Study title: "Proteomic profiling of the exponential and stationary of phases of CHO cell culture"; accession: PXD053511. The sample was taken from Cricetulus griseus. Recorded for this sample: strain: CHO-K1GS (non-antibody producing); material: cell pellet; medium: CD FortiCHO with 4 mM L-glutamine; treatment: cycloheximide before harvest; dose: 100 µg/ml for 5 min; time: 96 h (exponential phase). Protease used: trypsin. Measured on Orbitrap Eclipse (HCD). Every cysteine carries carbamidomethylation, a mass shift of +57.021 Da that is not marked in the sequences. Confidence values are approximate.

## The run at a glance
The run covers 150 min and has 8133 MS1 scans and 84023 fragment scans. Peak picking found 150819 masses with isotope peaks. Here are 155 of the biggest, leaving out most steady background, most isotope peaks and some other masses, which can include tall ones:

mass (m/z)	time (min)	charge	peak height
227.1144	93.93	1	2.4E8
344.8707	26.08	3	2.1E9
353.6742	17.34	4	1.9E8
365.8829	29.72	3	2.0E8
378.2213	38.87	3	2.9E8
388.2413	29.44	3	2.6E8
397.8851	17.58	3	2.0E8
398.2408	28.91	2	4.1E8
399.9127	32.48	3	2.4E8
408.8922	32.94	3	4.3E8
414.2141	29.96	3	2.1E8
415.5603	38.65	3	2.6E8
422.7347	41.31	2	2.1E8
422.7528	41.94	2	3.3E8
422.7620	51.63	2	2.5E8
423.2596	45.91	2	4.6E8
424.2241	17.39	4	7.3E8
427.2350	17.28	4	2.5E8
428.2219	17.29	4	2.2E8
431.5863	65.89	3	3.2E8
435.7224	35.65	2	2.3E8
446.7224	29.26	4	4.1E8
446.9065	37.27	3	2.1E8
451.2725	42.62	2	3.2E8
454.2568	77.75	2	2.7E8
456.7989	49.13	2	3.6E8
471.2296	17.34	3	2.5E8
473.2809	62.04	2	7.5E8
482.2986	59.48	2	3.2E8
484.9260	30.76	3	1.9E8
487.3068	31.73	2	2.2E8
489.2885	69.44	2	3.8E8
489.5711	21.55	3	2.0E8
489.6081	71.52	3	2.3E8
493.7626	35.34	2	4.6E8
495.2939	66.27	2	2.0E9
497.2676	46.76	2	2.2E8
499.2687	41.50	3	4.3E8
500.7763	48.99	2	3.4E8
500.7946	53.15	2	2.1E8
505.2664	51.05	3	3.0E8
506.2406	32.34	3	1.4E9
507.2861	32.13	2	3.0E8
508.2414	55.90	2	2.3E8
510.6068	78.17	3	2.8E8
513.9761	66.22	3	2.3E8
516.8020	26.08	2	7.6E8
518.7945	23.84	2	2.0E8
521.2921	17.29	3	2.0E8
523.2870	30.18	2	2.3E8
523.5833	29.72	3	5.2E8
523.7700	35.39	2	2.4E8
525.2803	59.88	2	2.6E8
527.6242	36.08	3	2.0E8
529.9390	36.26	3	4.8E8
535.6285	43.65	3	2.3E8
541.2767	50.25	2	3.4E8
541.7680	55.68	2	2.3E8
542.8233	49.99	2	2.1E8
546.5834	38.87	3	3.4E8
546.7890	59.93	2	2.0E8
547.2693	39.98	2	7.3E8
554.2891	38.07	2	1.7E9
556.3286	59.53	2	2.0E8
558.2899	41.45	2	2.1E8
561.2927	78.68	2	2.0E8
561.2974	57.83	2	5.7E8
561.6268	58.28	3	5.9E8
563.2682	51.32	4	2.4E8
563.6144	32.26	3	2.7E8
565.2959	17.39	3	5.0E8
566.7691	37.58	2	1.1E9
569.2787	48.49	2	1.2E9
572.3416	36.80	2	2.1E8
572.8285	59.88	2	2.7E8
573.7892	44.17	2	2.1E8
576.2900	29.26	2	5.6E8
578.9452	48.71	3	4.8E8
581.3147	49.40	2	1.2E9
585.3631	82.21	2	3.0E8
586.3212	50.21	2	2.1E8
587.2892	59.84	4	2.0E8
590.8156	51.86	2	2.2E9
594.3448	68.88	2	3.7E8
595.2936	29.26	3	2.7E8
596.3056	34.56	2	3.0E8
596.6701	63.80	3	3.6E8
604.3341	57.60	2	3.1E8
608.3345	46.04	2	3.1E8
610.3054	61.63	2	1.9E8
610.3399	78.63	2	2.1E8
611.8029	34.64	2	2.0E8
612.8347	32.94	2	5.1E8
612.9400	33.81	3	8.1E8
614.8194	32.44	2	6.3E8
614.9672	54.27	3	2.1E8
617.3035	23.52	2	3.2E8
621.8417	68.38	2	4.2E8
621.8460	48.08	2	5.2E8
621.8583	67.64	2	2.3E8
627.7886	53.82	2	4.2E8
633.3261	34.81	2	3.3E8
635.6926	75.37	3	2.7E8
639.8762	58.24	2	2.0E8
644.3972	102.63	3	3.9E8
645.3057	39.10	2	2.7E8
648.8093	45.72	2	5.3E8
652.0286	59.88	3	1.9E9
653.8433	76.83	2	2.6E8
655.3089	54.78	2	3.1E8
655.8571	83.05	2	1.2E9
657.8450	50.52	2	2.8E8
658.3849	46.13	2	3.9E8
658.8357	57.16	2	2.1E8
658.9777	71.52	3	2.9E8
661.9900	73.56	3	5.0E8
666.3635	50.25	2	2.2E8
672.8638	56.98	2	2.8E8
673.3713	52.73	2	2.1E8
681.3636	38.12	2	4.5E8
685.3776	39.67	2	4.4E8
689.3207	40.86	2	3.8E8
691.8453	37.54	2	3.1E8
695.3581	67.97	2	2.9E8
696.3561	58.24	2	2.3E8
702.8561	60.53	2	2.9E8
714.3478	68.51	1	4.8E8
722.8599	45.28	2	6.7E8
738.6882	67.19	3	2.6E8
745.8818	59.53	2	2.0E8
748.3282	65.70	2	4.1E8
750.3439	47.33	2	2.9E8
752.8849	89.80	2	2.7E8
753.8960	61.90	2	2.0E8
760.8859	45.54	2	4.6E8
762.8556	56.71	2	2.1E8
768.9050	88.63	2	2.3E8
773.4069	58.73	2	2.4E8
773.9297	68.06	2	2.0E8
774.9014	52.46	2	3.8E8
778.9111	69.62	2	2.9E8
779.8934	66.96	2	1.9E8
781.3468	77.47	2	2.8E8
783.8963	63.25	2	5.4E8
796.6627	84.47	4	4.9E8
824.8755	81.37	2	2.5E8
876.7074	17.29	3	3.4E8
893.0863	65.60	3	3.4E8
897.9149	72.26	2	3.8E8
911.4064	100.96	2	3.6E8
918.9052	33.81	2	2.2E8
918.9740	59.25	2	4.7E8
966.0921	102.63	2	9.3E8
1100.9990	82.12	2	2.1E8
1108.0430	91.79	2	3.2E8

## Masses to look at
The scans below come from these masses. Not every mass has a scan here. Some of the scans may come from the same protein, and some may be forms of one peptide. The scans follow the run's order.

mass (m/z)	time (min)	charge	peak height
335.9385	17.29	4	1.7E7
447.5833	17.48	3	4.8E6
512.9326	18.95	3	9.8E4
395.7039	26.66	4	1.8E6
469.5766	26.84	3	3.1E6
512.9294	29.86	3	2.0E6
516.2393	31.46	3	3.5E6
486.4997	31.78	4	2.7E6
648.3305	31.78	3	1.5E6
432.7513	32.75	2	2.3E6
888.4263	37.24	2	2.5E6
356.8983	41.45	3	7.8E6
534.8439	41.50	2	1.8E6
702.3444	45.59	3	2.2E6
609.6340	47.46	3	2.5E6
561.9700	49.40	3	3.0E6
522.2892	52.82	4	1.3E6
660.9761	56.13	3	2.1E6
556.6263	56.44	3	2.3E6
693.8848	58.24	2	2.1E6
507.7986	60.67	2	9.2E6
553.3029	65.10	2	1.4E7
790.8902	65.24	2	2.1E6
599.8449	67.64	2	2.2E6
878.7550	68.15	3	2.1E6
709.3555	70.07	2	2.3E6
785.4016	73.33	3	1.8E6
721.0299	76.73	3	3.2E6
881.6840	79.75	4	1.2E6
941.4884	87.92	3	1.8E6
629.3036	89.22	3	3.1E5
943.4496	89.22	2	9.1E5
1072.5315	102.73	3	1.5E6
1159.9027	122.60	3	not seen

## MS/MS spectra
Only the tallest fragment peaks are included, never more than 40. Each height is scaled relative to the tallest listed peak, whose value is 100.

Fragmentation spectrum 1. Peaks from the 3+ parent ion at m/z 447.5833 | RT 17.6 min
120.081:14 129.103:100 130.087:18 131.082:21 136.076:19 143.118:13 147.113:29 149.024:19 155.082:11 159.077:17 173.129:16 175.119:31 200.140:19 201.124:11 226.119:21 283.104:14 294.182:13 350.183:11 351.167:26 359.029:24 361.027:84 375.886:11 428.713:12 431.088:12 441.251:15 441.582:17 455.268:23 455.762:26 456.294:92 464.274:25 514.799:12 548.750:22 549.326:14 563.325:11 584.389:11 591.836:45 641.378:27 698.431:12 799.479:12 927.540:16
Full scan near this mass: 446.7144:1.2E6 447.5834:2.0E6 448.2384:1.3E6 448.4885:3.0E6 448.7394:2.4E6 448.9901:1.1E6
Putative IDs:
- GTGPTTGKPLHFK (confidence 99%)
Peak assignments: 120.08 is immonium F; 129.10 is y1-H2O; 130.09 is y1-NH3; 131.08 is a2; 147.11 is y1; 159.08 is b2; 294.18 is y2; 375.89 is y10 3+; 441.58 is prec-H2O 3+; 455.27 is y8-H2O 2+; 464.27 is y8 2+; 514.80 is y9 2+; 563.33 is y10 2+; 591.84 is y11 2+; 641.38 is y5; 927.54 is y8
Further peaks fit a co-eluting peptide: QNGIQTNKPALR, 3+, precursor 447.25. Ions: 175.12 is y1; 456.29 is y4; 584.39 is y5; 698.43 is y6; 799.48 is y7

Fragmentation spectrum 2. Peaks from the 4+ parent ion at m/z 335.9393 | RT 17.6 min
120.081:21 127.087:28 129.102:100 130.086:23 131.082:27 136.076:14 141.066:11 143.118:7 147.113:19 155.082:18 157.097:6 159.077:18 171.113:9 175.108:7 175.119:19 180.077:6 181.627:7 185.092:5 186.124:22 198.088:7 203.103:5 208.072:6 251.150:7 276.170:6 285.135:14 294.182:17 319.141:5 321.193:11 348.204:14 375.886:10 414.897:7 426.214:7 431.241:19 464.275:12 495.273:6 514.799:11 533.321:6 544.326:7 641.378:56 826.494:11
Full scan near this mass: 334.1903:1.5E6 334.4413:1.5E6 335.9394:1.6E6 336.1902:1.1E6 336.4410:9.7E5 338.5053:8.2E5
Same neutral mass as scan 1, at another charge and at about the same time. Shared peaks include scan 1's b2, y1, y2, y5, y8 2+, y9 2+ and y10 3+.
Putative IDs:
- GTGPTTGKPLHFK (confidence 99%)
Peak assignments: 120.08 is immonium F; 127.09 is internal GP-CO; 129.10 is y1-H2O; 130.09 is y1-NH3; 131.08 is a2; 141.07 is b2-H2O; 147.11 is y1; 155.08 is internal GP; 159.08 is b2; 175.11 is internal TT-CO; 185.09 is internal TT-H2O; 186.12 is internal GK; 198.09 is b3-H2O; 203.10 is internal TT; 251.15 is internal LH; 276.17 is y7 3+; 285.14 is internal HF; 294.18 is y2; 321.19 is y5 2+; 348.20 is internal PLH; 375.89 is y10 3+; 431.24 is y3; 464.28 is y8 2+; 495.27 is internal PLHF; 514.80 is y9 2+; 544.33 is y4; 641.38 is y5; 826.49 is y7

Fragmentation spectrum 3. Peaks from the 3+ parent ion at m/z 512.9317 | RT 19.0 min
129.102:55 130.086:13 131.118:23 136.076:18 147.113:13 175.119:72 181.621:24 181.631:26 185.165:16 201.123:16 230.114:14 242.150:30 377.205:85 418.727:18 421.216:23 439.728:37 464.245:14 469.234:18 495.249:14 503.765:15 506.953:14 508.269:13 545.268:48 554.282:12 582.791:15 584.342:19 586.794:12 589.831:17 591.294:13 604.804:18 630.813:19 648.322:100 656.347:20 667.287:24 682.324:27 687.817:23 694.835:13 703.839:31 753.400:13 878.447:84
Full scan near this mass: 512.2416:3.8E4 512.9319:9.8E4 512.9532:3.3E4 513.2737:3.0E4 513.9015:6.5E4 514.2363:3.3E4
Putative IDs:
- LQSTTQPVHPESGR (confidence 99%)
Peak assignments: 175.12 is y1; 230.11 is internal TQ; 242.15 is b2; 439.73 is y8 2+; 495.25 is y9-NH3 2+; 545.27 is y5; 554.28 is y10 2+; 604.80 is y11 2+; 648.32 is y12 2+; 682.32 is y6; 703.84 is y13-NH3 2+; 878.45 is y8

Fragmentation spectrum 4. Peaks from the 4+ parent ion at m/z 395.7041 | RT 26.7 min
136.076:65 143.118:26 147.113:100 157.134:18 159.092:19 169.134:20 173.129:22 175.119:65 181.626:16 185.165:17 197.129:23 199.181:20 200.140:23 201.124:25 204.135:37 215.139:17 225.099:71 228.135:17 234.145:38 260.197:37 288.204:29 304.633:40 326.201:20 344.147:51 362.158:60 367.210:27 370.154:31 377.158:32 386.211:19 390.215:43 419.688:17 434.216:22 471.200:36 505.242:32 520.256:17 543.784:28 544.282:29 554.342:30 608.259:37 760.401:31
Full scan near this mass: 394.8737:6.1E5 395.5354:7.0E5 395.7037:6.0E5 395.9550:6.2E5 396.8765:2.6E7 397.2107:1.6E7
Putative IDs:
- SHHLEDDKMNIIK (confidence 90%)
Peak assignments: 147.11 is y1; 225.10 is b2; 260.20 is y2; 344.15 is b3-H2O; 362.16 is b3; 544.28 is y9-H2O 2+

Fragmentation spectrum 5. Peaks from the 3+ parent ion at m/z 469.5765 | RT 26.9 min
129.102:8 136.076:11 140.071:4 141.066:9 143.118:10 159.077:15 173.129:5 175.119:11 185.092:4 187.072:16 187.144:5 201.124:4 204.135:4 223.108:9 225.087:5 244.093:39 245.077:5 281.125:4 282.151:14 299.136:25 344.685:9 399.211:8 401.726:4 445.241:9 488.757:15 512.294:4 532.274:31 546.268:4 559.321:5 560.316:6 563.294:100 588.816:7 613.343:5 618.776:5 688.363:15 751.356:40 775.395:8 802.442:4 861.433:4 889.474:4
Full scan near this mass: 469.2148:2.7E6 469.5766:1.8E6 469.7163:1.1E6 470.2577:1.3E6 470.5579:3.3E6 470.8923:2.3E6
Putative IDs:
- ETLSSSLEEQKR (confidence 99%)
Peak assignments: 175.12 is y1; 401.73 is y6 2+; 445.24 is y7 2+; 488.76 is y8 2+; 532.27 is y9 2+; 560.32 is y4; 588.82 is y10 2+; 802.44 is y6; 889.47 is y7

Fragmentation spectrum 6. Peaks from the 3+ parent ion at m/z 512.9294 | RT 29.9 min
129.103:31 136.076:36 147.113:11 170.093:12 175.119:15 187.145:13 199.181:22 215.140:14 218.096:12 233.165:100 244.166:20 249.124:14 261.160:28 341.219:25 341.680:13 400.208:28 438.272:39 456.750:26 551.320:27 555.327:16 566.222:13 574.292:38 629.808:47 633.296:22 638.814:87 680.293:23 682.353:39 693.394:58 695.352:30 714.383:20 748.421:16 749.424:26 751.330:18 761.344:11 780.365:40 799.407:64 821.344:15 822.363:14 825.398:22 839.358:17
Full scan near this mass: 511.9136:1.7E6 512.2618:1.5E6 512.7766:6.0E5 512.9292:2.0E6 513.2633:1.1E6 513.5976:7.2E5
Putative IDs:
- FLETESHPSAPPPK (confidence 99%)
Peak assignments: 129.10 is y1-H2O; 147.11 is y1; 233.17 is a2; 244.17 is y2; 261.16 is b2; 341.22 is y3; 438.27 is y4; 574.29 is y11 2+; 629.81 is y12-H2O 2+; 638.81 is y12 2+; 693.39 is y7; 695.35 is y13 2+

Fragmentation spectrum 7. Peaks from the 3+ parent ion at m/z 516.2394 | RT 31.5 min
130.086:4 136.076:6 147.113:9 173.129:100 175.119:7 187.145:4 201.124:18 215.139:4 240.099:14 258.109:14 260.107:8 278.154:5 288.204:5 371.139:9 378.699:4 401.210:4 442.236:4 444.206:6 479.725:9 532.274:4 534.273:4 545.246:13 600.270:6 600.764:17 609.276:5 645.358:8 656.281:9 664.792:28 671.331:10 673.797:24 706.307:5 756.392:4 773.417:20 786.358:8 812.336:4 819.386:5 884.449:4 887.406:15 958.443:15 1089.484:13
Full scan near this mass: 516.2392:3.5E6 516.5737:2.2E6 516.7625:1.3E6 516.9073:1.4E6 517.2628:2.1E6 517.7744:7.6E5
Putative IDs:
- SIEQMATDHQQMK (confidence 99%)
Peak assignments: 130.09 is y1-NH3; 147.11 is y1; 173.13 is a2; 201.12 is b2; 240.10 is internal EQ-H2O; 258.11 is internal EQ; 260.11 is internal QM; 278.15 is y2; 444.21 is y7 2+; 479.73 is y8 2+; 534.27 is y4; 545.25 is y9 2+; 600.27 is y10-H2O 2+; 600.76 is y10-NH3 2+; 609.28 is y10 2+; 664.79 is y11-H2O 2+; 671.33 is y5; 673.80 is y11 2+; 786.36 is y6; 887.41 is y7; 958.44 is y8; 1089.48 is y9

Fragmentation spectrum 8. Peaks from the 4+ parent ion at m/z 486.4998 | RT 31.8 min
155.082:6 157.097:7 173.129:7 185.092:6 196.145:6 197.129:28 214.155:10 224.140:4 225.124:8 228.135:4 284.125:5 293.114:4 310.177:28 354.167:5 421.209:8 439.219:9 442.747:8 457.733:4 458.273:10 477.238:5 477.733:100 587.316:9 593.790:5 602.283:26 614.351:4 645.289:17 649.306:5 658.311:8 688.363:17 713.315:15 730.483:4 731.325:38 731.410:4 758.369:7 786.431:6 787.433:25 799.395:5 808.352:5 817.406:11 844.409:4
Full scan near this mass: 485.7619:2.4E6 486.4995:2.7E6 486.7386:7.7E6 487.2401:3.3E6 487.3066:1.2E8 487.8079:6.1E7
Putative IDs:
- VQSLSIENESEKHDLSK (confidence 90%)
Peak assignments: 228.14 is b2; 593.79 is y10 2+; 649.31 is y11-H2O 2+; 658.31 is y11 2+; 758.37 is y13 2+

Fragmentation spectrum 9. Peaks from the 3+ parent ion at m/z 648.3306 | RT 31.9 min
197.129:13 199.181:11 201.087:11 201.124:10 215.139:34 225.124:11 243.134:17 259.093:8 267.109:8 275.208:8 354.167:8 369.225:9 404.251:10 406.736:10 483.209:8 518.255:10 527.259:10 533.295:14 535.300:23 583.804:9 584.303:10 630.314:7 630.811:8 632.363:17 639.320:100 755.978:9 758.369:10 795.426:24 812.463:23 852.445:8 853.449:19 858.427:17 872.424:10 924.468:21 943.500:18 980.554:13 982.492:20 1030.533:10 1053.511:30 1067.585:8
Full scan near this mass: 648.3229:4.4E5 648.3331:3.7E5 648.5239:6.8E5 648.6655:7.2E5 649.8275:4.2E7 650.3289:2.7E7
Putative IDs:
- VQSLSIENESEKHDLSK (confidence 60%)
Peak assignments: 758.37 is y13 2+; 853.45 is b8-H2O; 858.43 is y15 2+; 943.50 is y8; 982.49 is b9-H2O

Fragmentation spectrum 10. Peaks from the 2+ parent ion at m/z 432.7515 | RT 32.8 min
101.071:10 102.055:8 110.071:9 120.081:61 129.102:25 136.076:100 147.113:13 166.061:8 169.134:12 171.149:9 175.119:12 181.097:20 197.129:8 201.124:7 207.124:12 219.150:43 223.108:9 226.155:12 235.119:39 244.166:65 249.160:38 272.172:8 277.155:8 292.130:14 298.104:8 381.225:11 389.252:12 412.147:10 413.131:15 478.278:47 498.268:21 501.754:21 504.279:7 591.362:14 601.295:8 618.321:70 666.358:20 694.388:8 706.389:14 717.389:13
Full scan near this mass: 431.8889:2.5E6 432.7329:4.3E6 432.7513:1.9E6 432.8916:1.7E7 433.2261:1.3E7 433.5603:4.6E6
Putative IDs:
- AVPVPEPR (confidence 90%)
Peak assignments: 102.06 is immonium E; 175.12 is y1; 272.17 is y2; 498.27 is y4; 694.39 is y6
Further peaks fit a co-eluting peptide: IYQGEDLPHPK, 3+, precursor 432.89. Ions: 147.11 is y1; 244.17 is y2; 277.16 is b2; 381.23 is y3; 478.28 is y4; 591.36 is y5; 706.39 is y6

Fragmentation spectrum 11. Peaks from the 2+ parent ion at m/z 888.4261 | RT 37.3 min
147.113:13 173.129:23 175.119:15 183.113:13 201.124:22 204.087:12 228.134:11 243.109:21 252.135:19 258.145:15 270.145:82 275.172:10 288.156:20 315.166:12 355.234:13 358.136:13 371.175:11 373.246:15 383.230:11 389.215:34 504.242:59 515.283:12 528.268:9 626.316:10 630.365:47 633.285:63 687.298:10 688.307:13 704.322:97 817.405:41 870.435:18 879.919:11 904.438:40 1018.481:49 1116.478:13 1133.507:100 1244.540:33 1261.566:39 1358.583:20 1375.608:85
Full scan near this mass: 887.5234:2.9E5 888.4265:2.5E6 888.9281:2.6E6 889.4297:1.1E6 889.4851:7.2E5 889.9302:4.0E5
Putative IDs:
- LSSLNQDNSLAEDNQK (confidence 99%)
Peak assignments: 147.11 is y1; 173.13 is a2; 183.11 is b2-H2O; 201.12 is b2; 228.13 is internal LN; 243.11 is internal NQ; 258.15 is y2-NH3; 270.15 is b3-H2O; 275.17 is y2; 288.16 is b3; 315.17 is internal SLN; 358.14 is internal NQD; 383.23 is b4-H2O; 389.22 is y3; 504.24 is y4; 515.28 is b5; 626.32 is b6-NH3; 633.29 is y5; 687.30 is y6-NH3; 688.31 is y12 2+; 704.32 is y6; 817.41 is y7; 879.92 is prec-NH3 2+; 904.44 is y8; 1018.48 is y9; 1116.48 is y10-NH3; 1133.51 is y10; 1244.54 is y11-NH3; 1261.57 is y11; 1358.58 is y12-NH3; 1375.61 is y12

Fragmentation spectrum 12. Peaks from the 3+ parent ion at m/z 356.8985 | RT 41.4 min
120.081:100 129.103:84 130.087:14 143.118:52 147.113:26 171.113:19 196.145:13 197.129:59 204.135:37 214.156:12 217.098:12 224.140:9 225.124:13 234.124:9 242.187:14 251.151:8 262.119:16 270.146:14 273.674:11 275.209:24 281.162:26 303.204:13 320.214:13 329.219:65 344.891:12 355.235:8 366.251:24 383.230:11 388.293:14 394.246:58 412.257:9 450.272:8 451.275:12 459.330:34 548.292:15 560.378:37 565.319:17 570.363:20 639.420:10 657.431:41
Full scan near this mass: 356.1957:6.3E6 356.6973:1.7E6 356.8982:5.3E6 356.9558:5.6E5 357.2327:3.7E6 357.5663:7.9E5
Putative IDs:
- QLGLPTALKK (confidence 99%)
Peak assignments: 129.10 is y1-H2O; 130.09 is y1-NH3; 143.12 is internal LG-CO; 147.11 is y1; 171.11 is internal LG; 214.16 is a2; 224.14 is b2-H2O; 225.12 is b2-NH3; 242.19 is internal LK; 270.15 is internal PTA; 275.21 is y2; 281.16 is b3-H2O; 320.21 is y6-H2O 2+; 329.22 is y6 2+; 383.23 is internal LPTA; 388.29 is y3; 394.25 is b4-H2O; 412.26 is b4; 459.33 is y4; 560.38 is y5; 639.42 is y6-H2O; 657.43 is y6

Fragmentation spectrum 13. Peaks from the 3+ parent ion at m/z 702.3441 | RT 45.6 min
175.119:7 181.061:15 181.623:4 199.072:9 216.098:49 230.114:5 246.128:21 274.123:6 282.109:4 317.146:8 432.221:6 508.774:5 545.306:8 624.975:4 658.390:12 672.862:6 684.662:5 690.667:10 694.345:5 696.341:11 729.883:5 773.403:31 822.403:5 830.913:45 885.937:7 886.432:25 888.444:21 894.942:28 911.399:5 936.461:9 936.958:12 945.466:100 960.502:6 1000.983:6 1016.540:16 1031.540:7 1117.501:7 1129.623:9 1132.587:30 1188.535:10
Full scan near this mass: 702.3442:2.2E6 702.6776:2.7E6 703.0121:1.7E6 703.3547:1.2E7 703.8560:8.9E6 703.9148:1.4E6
Putative IDs:
- SQTQDSNSQLKDDLLQER (confidence 99%)
Peak assignments: 175.12 is y1; 199.07 is b2-NH3; 216.10 is b2; 230.11 is internal QT; 317.15 is b3; 432.22 is y3; 508.77 is y8 2+; 545.31 is y4; 658.39 is y5; 672.86 is y11 2+; 696.34 is prec-H2O 3+; 729.88 is y12 2+; 822.40 is y14-NH3 2+; 830.91 is y14 2+; 885.94 is y15-H2O 2+; 886.43 is y15-NH3 2+; 888.44 is y7; 894.94 is y15 2+; 936.46 is y16-H2O 2+; 936.96 is y16-NH3 2+; 945.47 is y16 2+; 1000.98 is y17-NH3 2+; 1016.54 is y8; 1129.62 is y9

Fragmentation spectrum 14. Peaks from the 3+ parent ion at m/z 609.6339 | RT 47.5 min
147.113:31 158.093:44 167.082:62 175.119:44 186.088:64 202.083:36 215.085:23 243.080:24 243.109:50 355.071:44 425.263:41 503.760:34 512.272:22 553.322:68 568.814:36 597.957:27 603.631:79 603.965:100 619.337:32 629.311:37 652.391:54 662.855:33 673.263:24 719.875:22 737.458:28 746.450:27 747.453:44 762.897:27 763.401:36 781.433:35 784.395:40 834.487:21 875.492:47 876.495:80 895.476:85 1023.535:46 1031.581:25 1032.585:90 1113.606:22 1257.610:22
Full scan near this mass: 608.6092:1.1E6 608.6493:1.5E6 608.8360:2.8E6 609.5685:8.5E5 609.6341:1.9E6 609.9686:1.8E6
Putative IDs:
- QMENSTLQNEVQHLR (confidence 99%)
Peak assignments: 158.09 is y1-NH3; 175.12 is y1; 202.08 is internal NS; 243.08 is b2-NH3; 243.11 is internal QN; 425.26 is y3; 503.76 is y8-NH3 2+; 512.27 is y8 2+; 553.32 is y4; 568.81 is y9 2+; 603.63 is prec-H2O 3+; 603.97 is prec-H2O 3+ iso1; 619.34 is y10 2+; 652.39 is y5; 662.86 is y11 2+; 673.26 is b6-H2O; 719.88 is y12 2+; 781.43 is y6; 784.40 is y13 2+; 895.48 is y7; 1023.54 is y8

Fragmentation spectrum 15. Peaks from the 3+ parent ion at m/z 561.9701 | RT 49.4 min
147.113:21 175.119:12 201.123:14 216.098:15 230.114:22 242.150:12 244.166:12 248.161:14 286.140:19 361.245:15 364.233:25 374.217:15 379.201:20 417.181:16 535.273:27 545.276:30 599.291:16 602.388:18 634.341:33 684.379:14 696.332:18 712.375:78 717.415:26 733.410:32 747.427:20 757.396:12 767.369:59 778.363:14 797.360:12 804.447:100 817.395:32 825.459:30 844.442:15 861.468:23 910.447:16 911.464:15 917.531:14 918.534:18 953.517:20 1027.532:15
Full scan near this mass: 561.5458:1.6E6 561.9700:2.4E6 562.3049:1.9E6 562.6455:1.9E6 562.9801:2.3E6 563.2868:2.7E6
Putative IDs:
- LTHSEQALSDLQLTK (confidence 99%)
Peak assignments: 147.11 is y1; 248.16 is y2; 361.25 is y3; 602.39 is y5; 696.33 is b6; 717.42 is y6; 767.37 is b7; 804.45 is y7; 917.53 is y8

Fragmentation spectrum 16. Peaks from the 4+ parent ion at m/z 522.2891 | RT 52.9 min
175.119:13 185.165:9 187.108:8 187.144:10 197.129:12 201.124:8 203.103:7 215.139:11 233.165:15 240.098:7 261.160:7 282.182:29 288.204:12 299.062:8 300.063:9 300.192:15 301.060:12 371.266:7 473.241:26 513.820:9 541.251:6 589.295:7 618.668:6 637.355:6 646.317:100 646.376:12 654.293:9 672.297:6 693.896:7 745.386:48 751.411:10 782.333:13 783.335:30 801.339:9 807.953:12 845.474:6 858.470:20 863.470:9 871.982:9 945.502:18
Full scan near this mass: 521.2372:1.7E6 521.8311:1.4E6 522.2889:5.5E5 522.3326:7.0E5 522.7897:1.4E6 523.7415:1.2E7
Putative IDs:
- LTEQLDLKEEQIEELKK (confidence 90%)
Peak assignments: 187.14 is a2; 197.13 is b2-H2O; 215.14 is b2; 371.27 is y3-NH3; 637.36 is y10 2+; 646.38 is y5; 693.90 is y11 2+; 751.41 is y12 2+; 807.95 is y13 2+; 863.47 is y14-NH3 2+; 871.98 is y14 2+

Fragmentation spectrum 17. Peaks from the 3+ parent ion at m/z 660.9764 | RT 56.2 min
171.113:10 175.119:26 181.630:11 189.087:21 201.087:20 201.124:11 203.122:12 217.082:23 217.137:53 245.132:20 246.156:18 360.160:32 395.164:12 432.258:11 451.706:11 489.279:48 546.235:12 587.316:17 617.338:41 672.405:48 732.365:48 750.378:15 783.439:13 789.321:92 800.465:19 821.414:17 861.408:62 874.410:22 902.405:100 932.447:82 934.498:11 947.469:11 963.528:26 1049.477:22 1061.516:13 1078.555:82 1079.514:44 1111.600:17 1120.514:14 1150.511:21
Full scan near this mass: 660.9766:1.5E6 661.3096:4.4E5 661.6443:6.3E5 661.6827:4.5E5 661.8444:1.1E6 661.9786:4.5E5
Putative IDs:
- REEMDQLFAEDQGGVTR (confidence 99%)
Peak assignments: 175.12 is y1; 201.09 is internal AE; 201.12 is internal VT; 395.16 is b6 2+; 432.26 is y4; 451.71 is b7 2+; 489.28 is y5; 546.24 is b4; 617.34 is y6; 732.37 is y7; 789.32 is b6; 861.41 is y8; 874.41 is a7; 902.41 is b7; 932.45 is y9; 1049.48 is b8; 1079.51 is y10; 1120.51 is b9
Further peaks fit a co-eluting peptide: HLLEGQNASVLAYGPTGAGK, 3+, precursor 661.68. Ions: 587.32 is y7; 750.38 is y8; 821.41 is y9; 934.50 is y10

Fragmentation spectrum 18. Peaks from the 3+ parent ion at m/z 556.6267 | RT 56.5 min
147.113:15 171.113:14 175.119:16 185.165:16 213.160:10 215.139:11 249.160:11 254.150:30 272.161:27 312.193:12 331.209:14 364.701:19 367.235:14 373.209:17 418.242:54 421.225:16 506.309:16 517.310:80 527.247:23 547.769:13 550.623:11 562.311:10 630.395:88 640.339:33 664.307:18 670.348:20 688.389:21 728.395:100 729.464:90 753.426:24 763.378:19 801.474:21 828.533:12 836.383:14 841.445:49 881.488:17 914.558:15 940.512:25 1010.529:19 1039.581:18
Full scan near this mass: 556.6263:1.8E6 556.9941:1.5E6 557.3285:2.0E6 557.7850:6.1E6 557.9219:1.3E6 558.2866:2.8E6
Putative IDs:
- QSLSEIEQLNEHLK (confidence 99%)
Peak assignments: 147.11 is y1; 527.25 is b5-H2O; 550.62 is prec-H2O 3+; 562.31 is y9 2+; 640.34 is y5; 670.35 is y11 2+; 753.43 is y6; 881.49 is y7; 1010.53 is y8

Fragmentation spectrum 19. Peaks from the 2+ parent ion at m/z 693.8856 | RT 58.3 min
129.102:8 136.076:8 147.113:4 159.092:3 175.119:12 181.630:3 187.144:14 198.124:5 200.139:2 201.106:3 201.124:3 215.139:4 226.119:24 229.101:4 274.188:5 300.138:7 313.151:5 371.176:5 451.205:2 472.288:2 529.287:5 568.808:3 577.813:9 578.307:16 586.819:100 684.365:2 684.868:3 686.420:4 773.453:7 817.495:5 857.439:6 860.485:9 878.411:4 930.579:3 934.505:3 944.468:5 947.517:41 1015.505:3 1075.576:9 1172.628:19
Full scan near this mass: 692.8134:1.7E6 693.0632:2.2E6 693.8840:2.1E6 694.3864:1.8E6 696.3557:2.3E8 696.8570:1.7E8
Putative IDs:
- TLPQSSSVAEVLR (confidence 99%)
Peak assignments: 175.12 is y1; 187.14 is a2; 198.12 is internal PQ-CO; 215.14 is b2; 226.12 is internal PQ; 313.15 is internal PQS; 529.29 is y10-H2O 2+; 577.81 is y11-H2O 2+; 578.31 is y11-NH3 2+; 586.82 is y11 2+; 686.42 is y6; 773.45 is y7; 860.49 is y8; 947.52 is y9; 1075.58 is y10; 1172.63 is y11

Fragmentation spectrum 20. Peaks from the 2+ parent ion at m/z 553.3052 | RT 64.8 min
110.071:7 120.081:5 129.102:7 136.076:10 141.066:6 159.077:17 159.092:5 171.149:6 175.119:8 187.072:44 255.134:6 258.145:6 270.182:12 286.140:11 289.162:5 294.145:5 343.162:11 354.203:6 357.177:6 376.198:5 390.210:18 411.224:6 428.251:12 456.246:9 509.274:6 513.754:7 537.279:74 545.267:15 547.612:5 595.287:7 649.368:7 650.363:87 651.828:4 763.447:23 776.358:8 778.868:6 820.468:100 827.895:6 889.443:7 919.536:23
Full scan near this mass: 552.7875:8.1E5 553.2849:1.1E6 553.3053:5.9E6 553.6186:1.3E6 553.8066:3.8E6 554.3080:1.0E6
Putative IDs:
- GEVGLLFTNR (confidence 99%)
Peak assignments: 120.08 is immonium F; 159.08 is a2; 175.12 is y1; 187.07 is b2; 258.15 is a3; 270.18 is internal VGL; 286.14 is b3; 289.16 is y2; 343.16 is b4; 390.21 is y3; 428.25 is a5; 456.25 is b5; 537.28 is y4; 650.36 is y5; 763.45 is y6; 820.47 is y7; 919.54 is y8

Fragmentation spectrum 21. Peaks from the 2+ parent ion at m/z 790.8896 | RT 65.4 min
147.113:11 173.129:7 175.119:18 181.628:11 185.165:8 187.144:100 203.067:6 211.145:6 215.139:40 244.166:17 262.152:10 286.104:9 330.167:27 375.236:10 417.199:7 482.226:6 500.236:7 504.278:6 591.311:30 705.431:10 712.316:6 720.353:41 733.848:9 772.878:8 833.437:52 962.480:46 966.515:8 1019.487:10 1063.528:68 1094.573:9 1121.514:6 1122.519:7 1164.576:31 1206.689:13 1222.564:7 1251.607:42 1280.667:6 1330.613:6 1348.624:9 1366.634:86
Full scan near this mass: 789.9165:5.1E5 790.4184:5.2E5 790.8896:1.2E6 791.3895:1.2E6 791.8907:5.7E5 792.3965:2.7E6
Putative IDs:
- TLDSTTELESELSR (confidence 99%)
Peak assignments: 175.12 is y1; 187.14 is a2; 203.07 is internal DS; 215.14 is b2; 262.15 is y2; 330.17 is b3; 375.24 is y3; 417.20 is b4; 500.24 is b5-H2O; 504.28 is y4; 591.31 is y5; 720.35 is y6; 833.44 is y7; 962.48 is y8; 1063.53 is y9; 1164.58 is y10; 1251.61 is y11; 1348.62 is y12-H2O; 1366.63 is y12

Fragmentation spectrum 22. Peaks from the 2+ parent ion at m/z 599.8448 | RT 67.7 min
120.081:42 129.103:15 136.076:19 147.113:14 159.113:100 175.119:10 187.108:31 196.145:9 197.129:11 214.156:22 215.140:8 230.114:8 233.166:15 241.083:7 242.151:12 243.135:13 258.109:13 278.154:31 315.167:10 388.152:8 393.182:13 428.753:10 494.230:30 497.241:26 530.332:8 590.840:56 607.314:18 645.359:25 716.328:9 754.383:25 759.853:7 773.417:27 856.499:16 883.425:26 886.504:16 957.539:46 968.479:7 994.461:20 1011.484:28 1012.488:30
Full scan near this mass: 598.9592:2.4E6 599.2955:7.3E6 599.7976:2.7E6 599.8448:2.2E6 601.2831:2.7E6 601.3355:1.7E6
Putative IDs:
- QIALQDELLR (confidence 99%)
Peak assignments: 175.12 is y1; 214.16 is a2; 242.15 is b2; 530.33 is y4; 590.84 is prec-H2O 2+; 645.36 is y5; 773.42 is y6; 886.50 is y7; 957.54 is y8
Further peaks fit a co-eluting peptide: SVQEFLTDMK, 2+, precursor 599.30. Ions: 147.11 is y1; 187.11 is b2; 278.15 is y2; 315.17 is b3; 393.18 is y3; 494.23 is y4; 607.31 is y5; 754.38 is y6; 883.43 is y7; 1011.48 is y8

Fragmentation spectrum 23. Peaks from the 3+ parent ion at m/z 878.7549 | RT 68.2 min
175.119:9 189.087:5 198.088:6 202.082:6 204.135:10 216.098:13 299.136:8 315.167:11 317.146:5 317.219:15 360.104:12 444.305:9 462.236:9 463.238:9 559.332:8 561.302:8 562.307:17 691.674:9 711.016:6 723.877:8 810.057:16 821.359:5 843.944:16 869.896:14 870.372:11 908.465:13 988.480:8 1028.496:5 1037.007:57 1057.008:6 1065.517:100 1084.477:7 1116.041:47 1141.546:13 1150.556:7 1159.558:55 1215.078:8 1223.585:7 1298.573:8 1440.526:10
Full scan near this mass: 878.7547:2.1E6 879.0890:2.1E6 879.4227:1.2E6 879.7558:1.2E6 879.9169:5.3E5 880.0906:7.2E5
Putative IDs:
- TSQSTGPCESSQLLQQEVDDLRR (confidence 99%)
Peak assignments: 175.12 is y1; 189.09 is b2; 198.09 is internal SQ-H2O; 216.10 is internal SQ; 299.14 is b3-H2O; 317.15 is b3; 444.31 is y3; 559.33 is y4; 843.94 is y14 2+; 908.47 is y15 2+; 988.48 is y16 2+; 1028.50 is y17-NH3 2+; 1037.01 is y17 2+; 1057.01 is y18-NH3 2+; 1065.52 is y18 2+; 1116.04 is y19 2+; 1150.56 is y20-H2O 2+; 1159.56 is y20 2+; 1215.08 is y21-NH3 2+; 1223.59 is y21 2+

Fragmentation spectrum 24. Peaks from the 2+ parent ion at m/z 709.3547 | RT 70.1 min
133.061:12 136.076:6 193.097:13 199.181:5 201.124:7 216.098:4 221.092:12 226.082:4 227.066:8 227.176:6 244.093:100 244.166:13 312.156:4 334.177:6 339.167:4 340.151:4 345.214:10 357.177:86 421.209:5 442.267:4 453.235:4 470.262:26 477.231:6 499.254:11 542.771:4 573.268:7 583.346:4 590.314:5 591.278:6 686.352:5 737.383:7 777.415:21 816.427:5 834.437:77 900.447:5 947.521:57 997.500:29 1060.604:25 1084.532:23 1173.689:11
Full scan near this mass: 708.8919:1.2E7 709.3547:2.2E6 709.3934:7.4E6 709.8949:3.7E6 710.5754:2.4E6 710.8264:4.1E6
Putative IDs: no confident match
Several fragments fit a peptide of similar m/z: DQLLLGPTYATPK, 2+, precursor 708.89. Ions: 244.09 is b2; 244.17 is y2; 345.21 is y3; 357.18 is b3; 470.26 is b4; 583.35 is b5; 777.42 is y7; 834.44 is y8; 947.52 is y9; 1060.60 is y10; 1173.69 is y11

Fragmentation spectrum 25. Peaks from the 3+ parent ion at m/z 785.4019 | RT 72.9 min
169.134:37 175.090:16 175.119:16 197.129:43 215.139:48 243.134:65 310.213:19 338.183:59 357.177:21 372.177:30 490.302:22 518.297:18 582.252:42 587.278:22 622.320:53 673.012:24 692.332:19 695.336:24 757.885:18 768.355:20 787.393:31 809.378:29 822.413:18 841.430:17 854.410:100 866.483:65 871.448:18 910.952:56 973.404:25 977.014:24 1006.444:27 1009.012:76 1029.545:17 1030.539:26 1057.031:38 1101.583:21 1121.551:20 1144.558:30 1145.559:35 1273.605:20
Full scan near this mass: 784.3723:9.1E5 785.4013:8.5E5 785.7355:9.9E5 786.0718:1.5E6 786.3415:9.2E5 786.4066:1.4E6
Putative IDs:
- IEELENLLQQGGSGVTVTDHSK (confidence 90%)
Peak assignments: 215.14 is a2; 243.13 is b2; 372.18 is b3; 587.28 is y5; 692.33 is y14-NH3 2+; 787.39 is y7; 841.43 is b7; 1144.56 is y12; 1145.56 is y12 iso1

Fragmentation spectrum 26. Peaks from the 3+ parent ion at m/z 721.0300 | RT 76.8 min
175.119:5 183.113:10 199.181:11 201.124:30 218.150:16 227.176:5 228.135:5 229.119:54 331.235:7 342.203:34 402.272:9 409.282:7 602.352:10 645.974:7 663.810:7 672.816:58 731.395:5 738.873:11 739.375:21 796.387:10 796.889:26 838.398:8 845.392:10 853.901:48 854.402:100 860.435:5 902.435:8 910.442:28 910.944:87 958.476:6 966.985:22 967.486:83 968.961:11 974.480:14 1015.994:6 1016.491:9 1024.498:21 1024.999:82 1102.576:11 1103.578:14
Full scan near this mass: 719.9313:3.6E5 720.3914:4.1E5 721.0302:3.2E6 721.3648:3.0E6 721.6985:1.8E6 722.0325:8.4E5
Putative IDs:
- IDLLDDTCIKNEEAEALAK (confidence 99%)
Peak assignments: 201.12 is a2; 218.15 is y2; 229.12 is b2; 331.24 is y3; 342.20 is b3; 402.27 is y4; 602.35 is y6; 731.40 is y7; 738.87 is y13 2+; 796.39 is y14 2+; 845.39 is y15-NH3 2+; 853.90 is y15 2+; 860.44 is y8; 910.44 is y16 2+; 958.48 is y17-NH3 2+; 966.99 is y17 2+; 974.48 is y9; 1015.99 is y18-NH3 2+; 1016.49 is y18-NH3 2+ iso1; 1024.50 is y18 2+; 1102.58 is y10; 1103.58 is y10 iso1

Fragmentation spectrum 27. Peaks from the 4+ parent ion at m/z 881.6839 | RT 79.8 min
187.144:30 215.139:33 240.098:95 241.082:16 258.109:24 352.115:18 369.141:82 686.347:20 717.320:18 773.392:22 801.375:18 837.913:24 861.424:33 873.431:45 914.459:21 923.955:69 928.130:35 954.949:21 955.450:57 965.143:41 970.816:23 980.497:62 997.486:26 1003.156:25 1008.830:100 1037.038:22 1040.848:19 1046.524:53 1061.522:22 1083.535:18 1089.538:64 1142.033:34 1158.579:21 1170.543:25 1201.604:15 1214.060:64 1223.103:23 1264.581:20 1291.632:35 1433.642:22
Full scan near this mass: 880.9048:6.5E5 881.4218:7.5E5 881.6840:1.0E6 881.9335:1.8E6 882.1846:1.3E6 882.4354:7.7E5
Putative IDs:
- EQELNQSIHENEILTAELEELDKQNQEATK (confidence 99%)
Peak assignments: 187.14 is internal LT-CO; 215.14 is internal LT; 240.10 is b2-H2O; 241.08 is b2-NH3; 258.11 is b2; 369.14 is b3-H2O; 717.32 is b12-H2O 2+; 773.39 is y13 2+; 801.38 is y7-NH3; 837.91 is y14 2+; 861.42 is y22 3+; 873.43 is y15 2+; 923.96 is y16 2+; 928.13 is y24 3+; 970.82 is y25 3+; 980.50 is y17 2+; 1008.83 is y26 3+; 1037.04 is y18 2+; 1061.52 is y9; 1089.54 is y28 3+; 1158.58 is y20 2+; 1223.10 is y21 2+; 1291.63 is y22 2+

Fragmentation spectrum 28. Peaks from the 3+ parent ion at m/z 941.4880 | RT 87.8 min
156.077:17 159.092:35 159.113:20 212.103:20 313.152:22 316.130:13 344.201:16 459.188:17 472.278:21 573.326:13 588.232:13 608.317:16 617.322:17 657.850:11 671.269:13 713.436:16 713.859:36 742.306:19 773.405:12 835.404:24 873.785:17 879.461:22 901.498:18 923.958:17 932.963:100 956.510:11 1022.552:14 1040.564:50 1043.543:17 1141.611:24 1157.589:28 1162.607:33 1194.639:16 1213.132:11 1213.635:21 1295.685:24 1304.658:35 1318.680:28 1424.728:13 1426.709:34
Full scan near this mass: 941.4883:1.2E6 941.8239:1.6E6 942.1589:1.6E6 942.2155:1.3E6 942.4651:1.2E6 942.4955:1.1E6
Putative IDs:
- SVPNTPLRPNQQSVFNSSFSELFVK (confidence 90%)
Peak assignments: 159.11 is a2; 313.15 is internal PNT; 657.85 is b12-H2O 2+; 879.46 is y23 3+; 956.51 is y8; 1043.54 is y9; 1157.59 is y10; 1162.61 is y20 2+; 1213.13 is y21 2+; 1213.64 is y21 2+ iso1; 1304.66 is y11; 1318.68 is y23 2+

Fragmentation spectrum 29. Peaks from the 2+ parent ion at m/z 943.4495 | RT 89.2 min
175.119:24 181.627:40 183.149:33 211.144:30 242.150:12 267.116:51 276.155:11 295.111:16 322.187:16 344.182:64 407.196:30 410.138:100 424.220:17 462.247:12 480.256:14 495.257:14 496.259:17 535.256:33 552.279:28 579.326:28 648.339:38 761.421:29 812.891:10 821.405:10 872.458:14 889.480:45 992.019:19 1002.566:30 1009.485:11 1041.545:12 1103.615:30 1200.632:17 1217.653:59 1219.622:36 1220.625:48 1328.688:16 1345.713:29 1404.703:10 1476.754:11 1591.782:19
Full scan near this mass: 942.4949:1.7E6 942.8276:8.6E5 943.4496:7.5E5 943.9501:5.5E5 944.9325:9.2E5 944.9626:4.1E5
Putative IDs:
- MYDMQNTIQILQMEK (confidence 99%)
Peak assignments: 242.15 is internal IQ; 267.12 is a2; 276.16 is y2; 295.11 is b2; 407.20 is y3; 410.14 is b3; 535.26 is y4; 648.34 is y5; 761.42 is y6; 872.46 is y7-NH3; 889.48 is y7; 1002.57 is y8; 1103.62 is y9; 1200.63 is y10-NH3; 1217.65 is y10; 1328.69 is y11-NH3; 1345.71 is y11; 1476.75 is y12; 1591.78 is y13

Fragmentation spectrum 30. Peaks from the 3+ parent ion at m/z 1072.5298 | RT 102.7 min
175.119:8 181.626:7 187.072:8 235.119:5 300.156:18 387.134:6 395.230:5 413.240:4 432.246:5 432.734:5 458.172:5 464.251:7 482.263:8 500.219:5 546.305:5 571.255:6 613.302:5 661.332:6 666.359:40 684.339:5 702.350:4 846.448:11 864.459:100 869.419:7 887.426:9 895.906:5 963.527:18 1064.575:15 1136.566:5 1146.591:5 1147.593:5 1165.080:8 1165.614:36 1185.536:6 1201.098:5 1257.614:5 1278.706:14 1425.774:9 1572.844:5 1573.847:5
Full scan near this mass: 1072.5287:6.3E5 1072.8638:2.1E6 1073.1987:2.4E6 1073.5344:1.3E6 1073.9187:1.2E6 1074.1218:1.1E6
Putative IDs:
- EGLLSMANAGPNTN[Deamidated]GSQFFITTVPTPHLDGK (confidence 75%)
- EGLLSMANAGPN[Deamidated]TNGSQFFITTVPTPHLDGK (confidence 15%)
Positional isomers that this scan does not fully resolve.
Peak assignments, taking the likeliest candidate: 187.07 is b2; 235.12 is internal PH; 300.16 is b3; 395.23 is b4-H2O; 413.24 is b4; 432.25 is y4; 432.73 is y8 2+; 482.26 is y9 2+; 546.31 is internal PTPHL; 613.30 is b6-H2O; 661.33 is internal PTPHLD; 666.36 is y6; 684.34 is b7-H2O; 702.35 is b7; 846.45 is y8-H2O; 864.46 is y8; 869.42 is b9-H2O; 887.43 is b9; 963.53 is y9; 1064.58 is y10; 1136.57 is y21 2+; 1165.08 is y22 2+; 1165.61 is y11; 1257.61 is y24 2+; 1278.71 is y12; 1425.77 is y13; 1572.84 is y14; 1573.85 is y14 iso1

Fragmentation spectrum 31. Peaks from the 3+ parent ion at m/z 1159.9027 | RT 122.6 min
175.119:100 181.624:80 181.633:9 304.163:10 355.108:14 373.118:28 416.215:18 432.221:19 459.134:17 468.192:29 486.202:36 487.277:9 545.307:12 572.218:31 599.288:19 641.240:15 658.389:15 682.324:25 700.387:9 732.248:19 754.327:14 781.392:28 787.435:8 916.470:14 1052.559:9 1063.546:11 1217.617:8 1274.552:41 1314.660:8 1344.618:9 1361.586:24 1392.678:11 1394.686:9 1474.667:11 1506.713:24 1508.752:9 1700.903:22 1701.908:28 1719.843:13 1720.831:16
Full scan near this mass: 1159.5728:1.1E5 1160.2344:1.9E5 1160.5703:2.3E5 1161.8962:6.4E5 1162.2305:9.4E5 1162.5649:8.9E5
Putative IDs:
- CQ[Ammonia-loss]TLLTVLQTSGTGSEVGGVNSNQFEELLQER (confidence 40%)
Peak assignments: 175.12 is y1; 304.16 is y2; 355.11 is b3-H2O; 373.12 is b3; 432.22 is y3; 468.19 is b4-H2O; 486.20 is b4; 545.31 is y4; 599.29 is b5; 658.39 is y5; 682.32 is b6-H2O; 781.39 is b7-H2O; 787.44 is y6; 916.47 is y7; 1063.55 is y8; 1392.68 is y11; 1506.71 is y12; 1719.84 is y15

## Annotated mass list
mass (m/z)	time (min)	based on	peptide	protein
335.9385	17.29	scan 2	GTGPTTGKPLHFK	Peptidyl-prolyl cis-trans isomerase D (A0A3L7IHP4)
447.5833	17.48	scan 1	GTGPTTGKPLHFK	Peptidyl-prolyl cis-trans isomerase D (A0A3L7IHP4)
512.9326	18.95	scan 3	LQSTTQPVHPESGR	Trip11
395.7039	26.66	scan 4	SHHLEDDKMNIIK	Trip11
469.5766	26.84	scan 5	ETLSSSLEEQKR	Trip11
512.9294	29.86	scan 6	FLETESHPSAPPPK	Trip11
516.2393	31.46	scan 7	SIEQMATDHQQMK	Trip11
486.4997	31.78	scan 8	VQSLSIENESEKHDLSK	Trip11
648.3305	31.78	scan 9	VQSLSIENESEKHDLSK (uncertain)	Trip11, if the peptide is right
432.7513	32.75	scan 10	AVPVPEPR	Trip11
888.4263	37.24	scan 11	LSSLNQDNSLAEDNQK	Trip11
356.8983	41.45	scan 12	QLGLPTALKK	Mrto4
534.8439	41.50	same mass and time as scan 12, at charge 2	QLGLPTALKK	Mrto4
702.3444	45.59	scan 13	SQTQDSNSQLKDDLLQER	Trip11
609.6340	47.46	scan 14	QMENSTLQNEVQHLR	Trip11
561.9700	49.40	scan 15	LTHSEQALSDLQLTK	Trip11
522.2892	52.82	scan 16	LTEQLDLKEEQIEELKK	Trip11
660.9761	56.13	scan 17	REEMDQLFAEDQGGVTR	Trip11
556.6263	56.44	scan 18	QSLSEIEQLNEHLK	Trip11
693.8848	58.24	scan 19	TLPQSSSVAEVLR	Trip11
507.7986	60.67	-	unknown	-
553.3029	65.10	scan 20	GEVGLLFTNR	Mrto4
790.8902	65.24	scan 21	TLDSTTELESELSR	Trip11
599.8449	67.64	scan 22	QIALQDELLR	Trip11
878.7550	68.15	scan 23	TSQSTGPCESSQLLQQEVDDLRR	Trip11
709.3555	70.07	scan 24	unknown	-
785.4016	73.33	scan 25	IEELENLLQQGGSGVTVTDHSK	Trip11
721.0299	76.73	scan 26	IDLLDDTCIKNEEAEALAK	Rab23
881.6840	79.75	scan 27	EQELNQSIHENEILTAELEELDKQNQEATK	Trip11
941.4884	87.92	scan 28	SVPNTPLRPNQQSVFNSSFSELFVK	Trip11
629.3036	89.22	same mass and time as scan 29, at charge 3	MYDMQNTIQILQMEK	Trip11
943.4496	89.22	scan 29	MYDMQNTIQILQMEK	Trip11
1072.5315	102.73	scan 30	EGLLSMANAGPNTN[Deamidated]GSQFFITTVPTPHLDGK (site uncertain)	Peptidyl-prolyl cis-trans isomerase D (A0A3L7IHP4)
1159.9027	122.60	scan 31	CQ[Ammonia-loss]TLLTVLQTSGTGSEVGGVNSNQFEELLQER (only a guess)	Trip11, if the peptide is right

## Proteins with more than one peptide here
- Scans 1, 2 and 30: 2 peptides of Peptidyl-prolyl cis-trans isomerase D (LOC100752921, A0A3L7IHP4). These scans cover residues 57-69 and 115-145 of its 370 residues.
- Scans 3, 4, 5, 6, 7, 8, 10, 11, 13, 14, 15, 16, 17, 18, 19, 21, 22, 23, 25, 27, 28 and 29: 22 peptides of Thyroid hormone receptor interactor 11 (Trip11, A0A8C2LRS5). These scans cover residues 114-137, 263-299, 375-387, 402-417, 478-507, 541-553, 562-576, 628-645, 654-667, 779-803, 877-898, 997-1013, 1330-1352, 1555-1569, 1734-1750, 1812-1828 and 1840-1878 of its 1977 residues. Scans 9 and 31 may belong here too.
- Scans 12 and 20: 2 peptides of Ribosome assembly factor mrt4 (Mrto4, A0A8C2QDM1). These scans cover residues 99-108 and 156-165 of its 240 residues.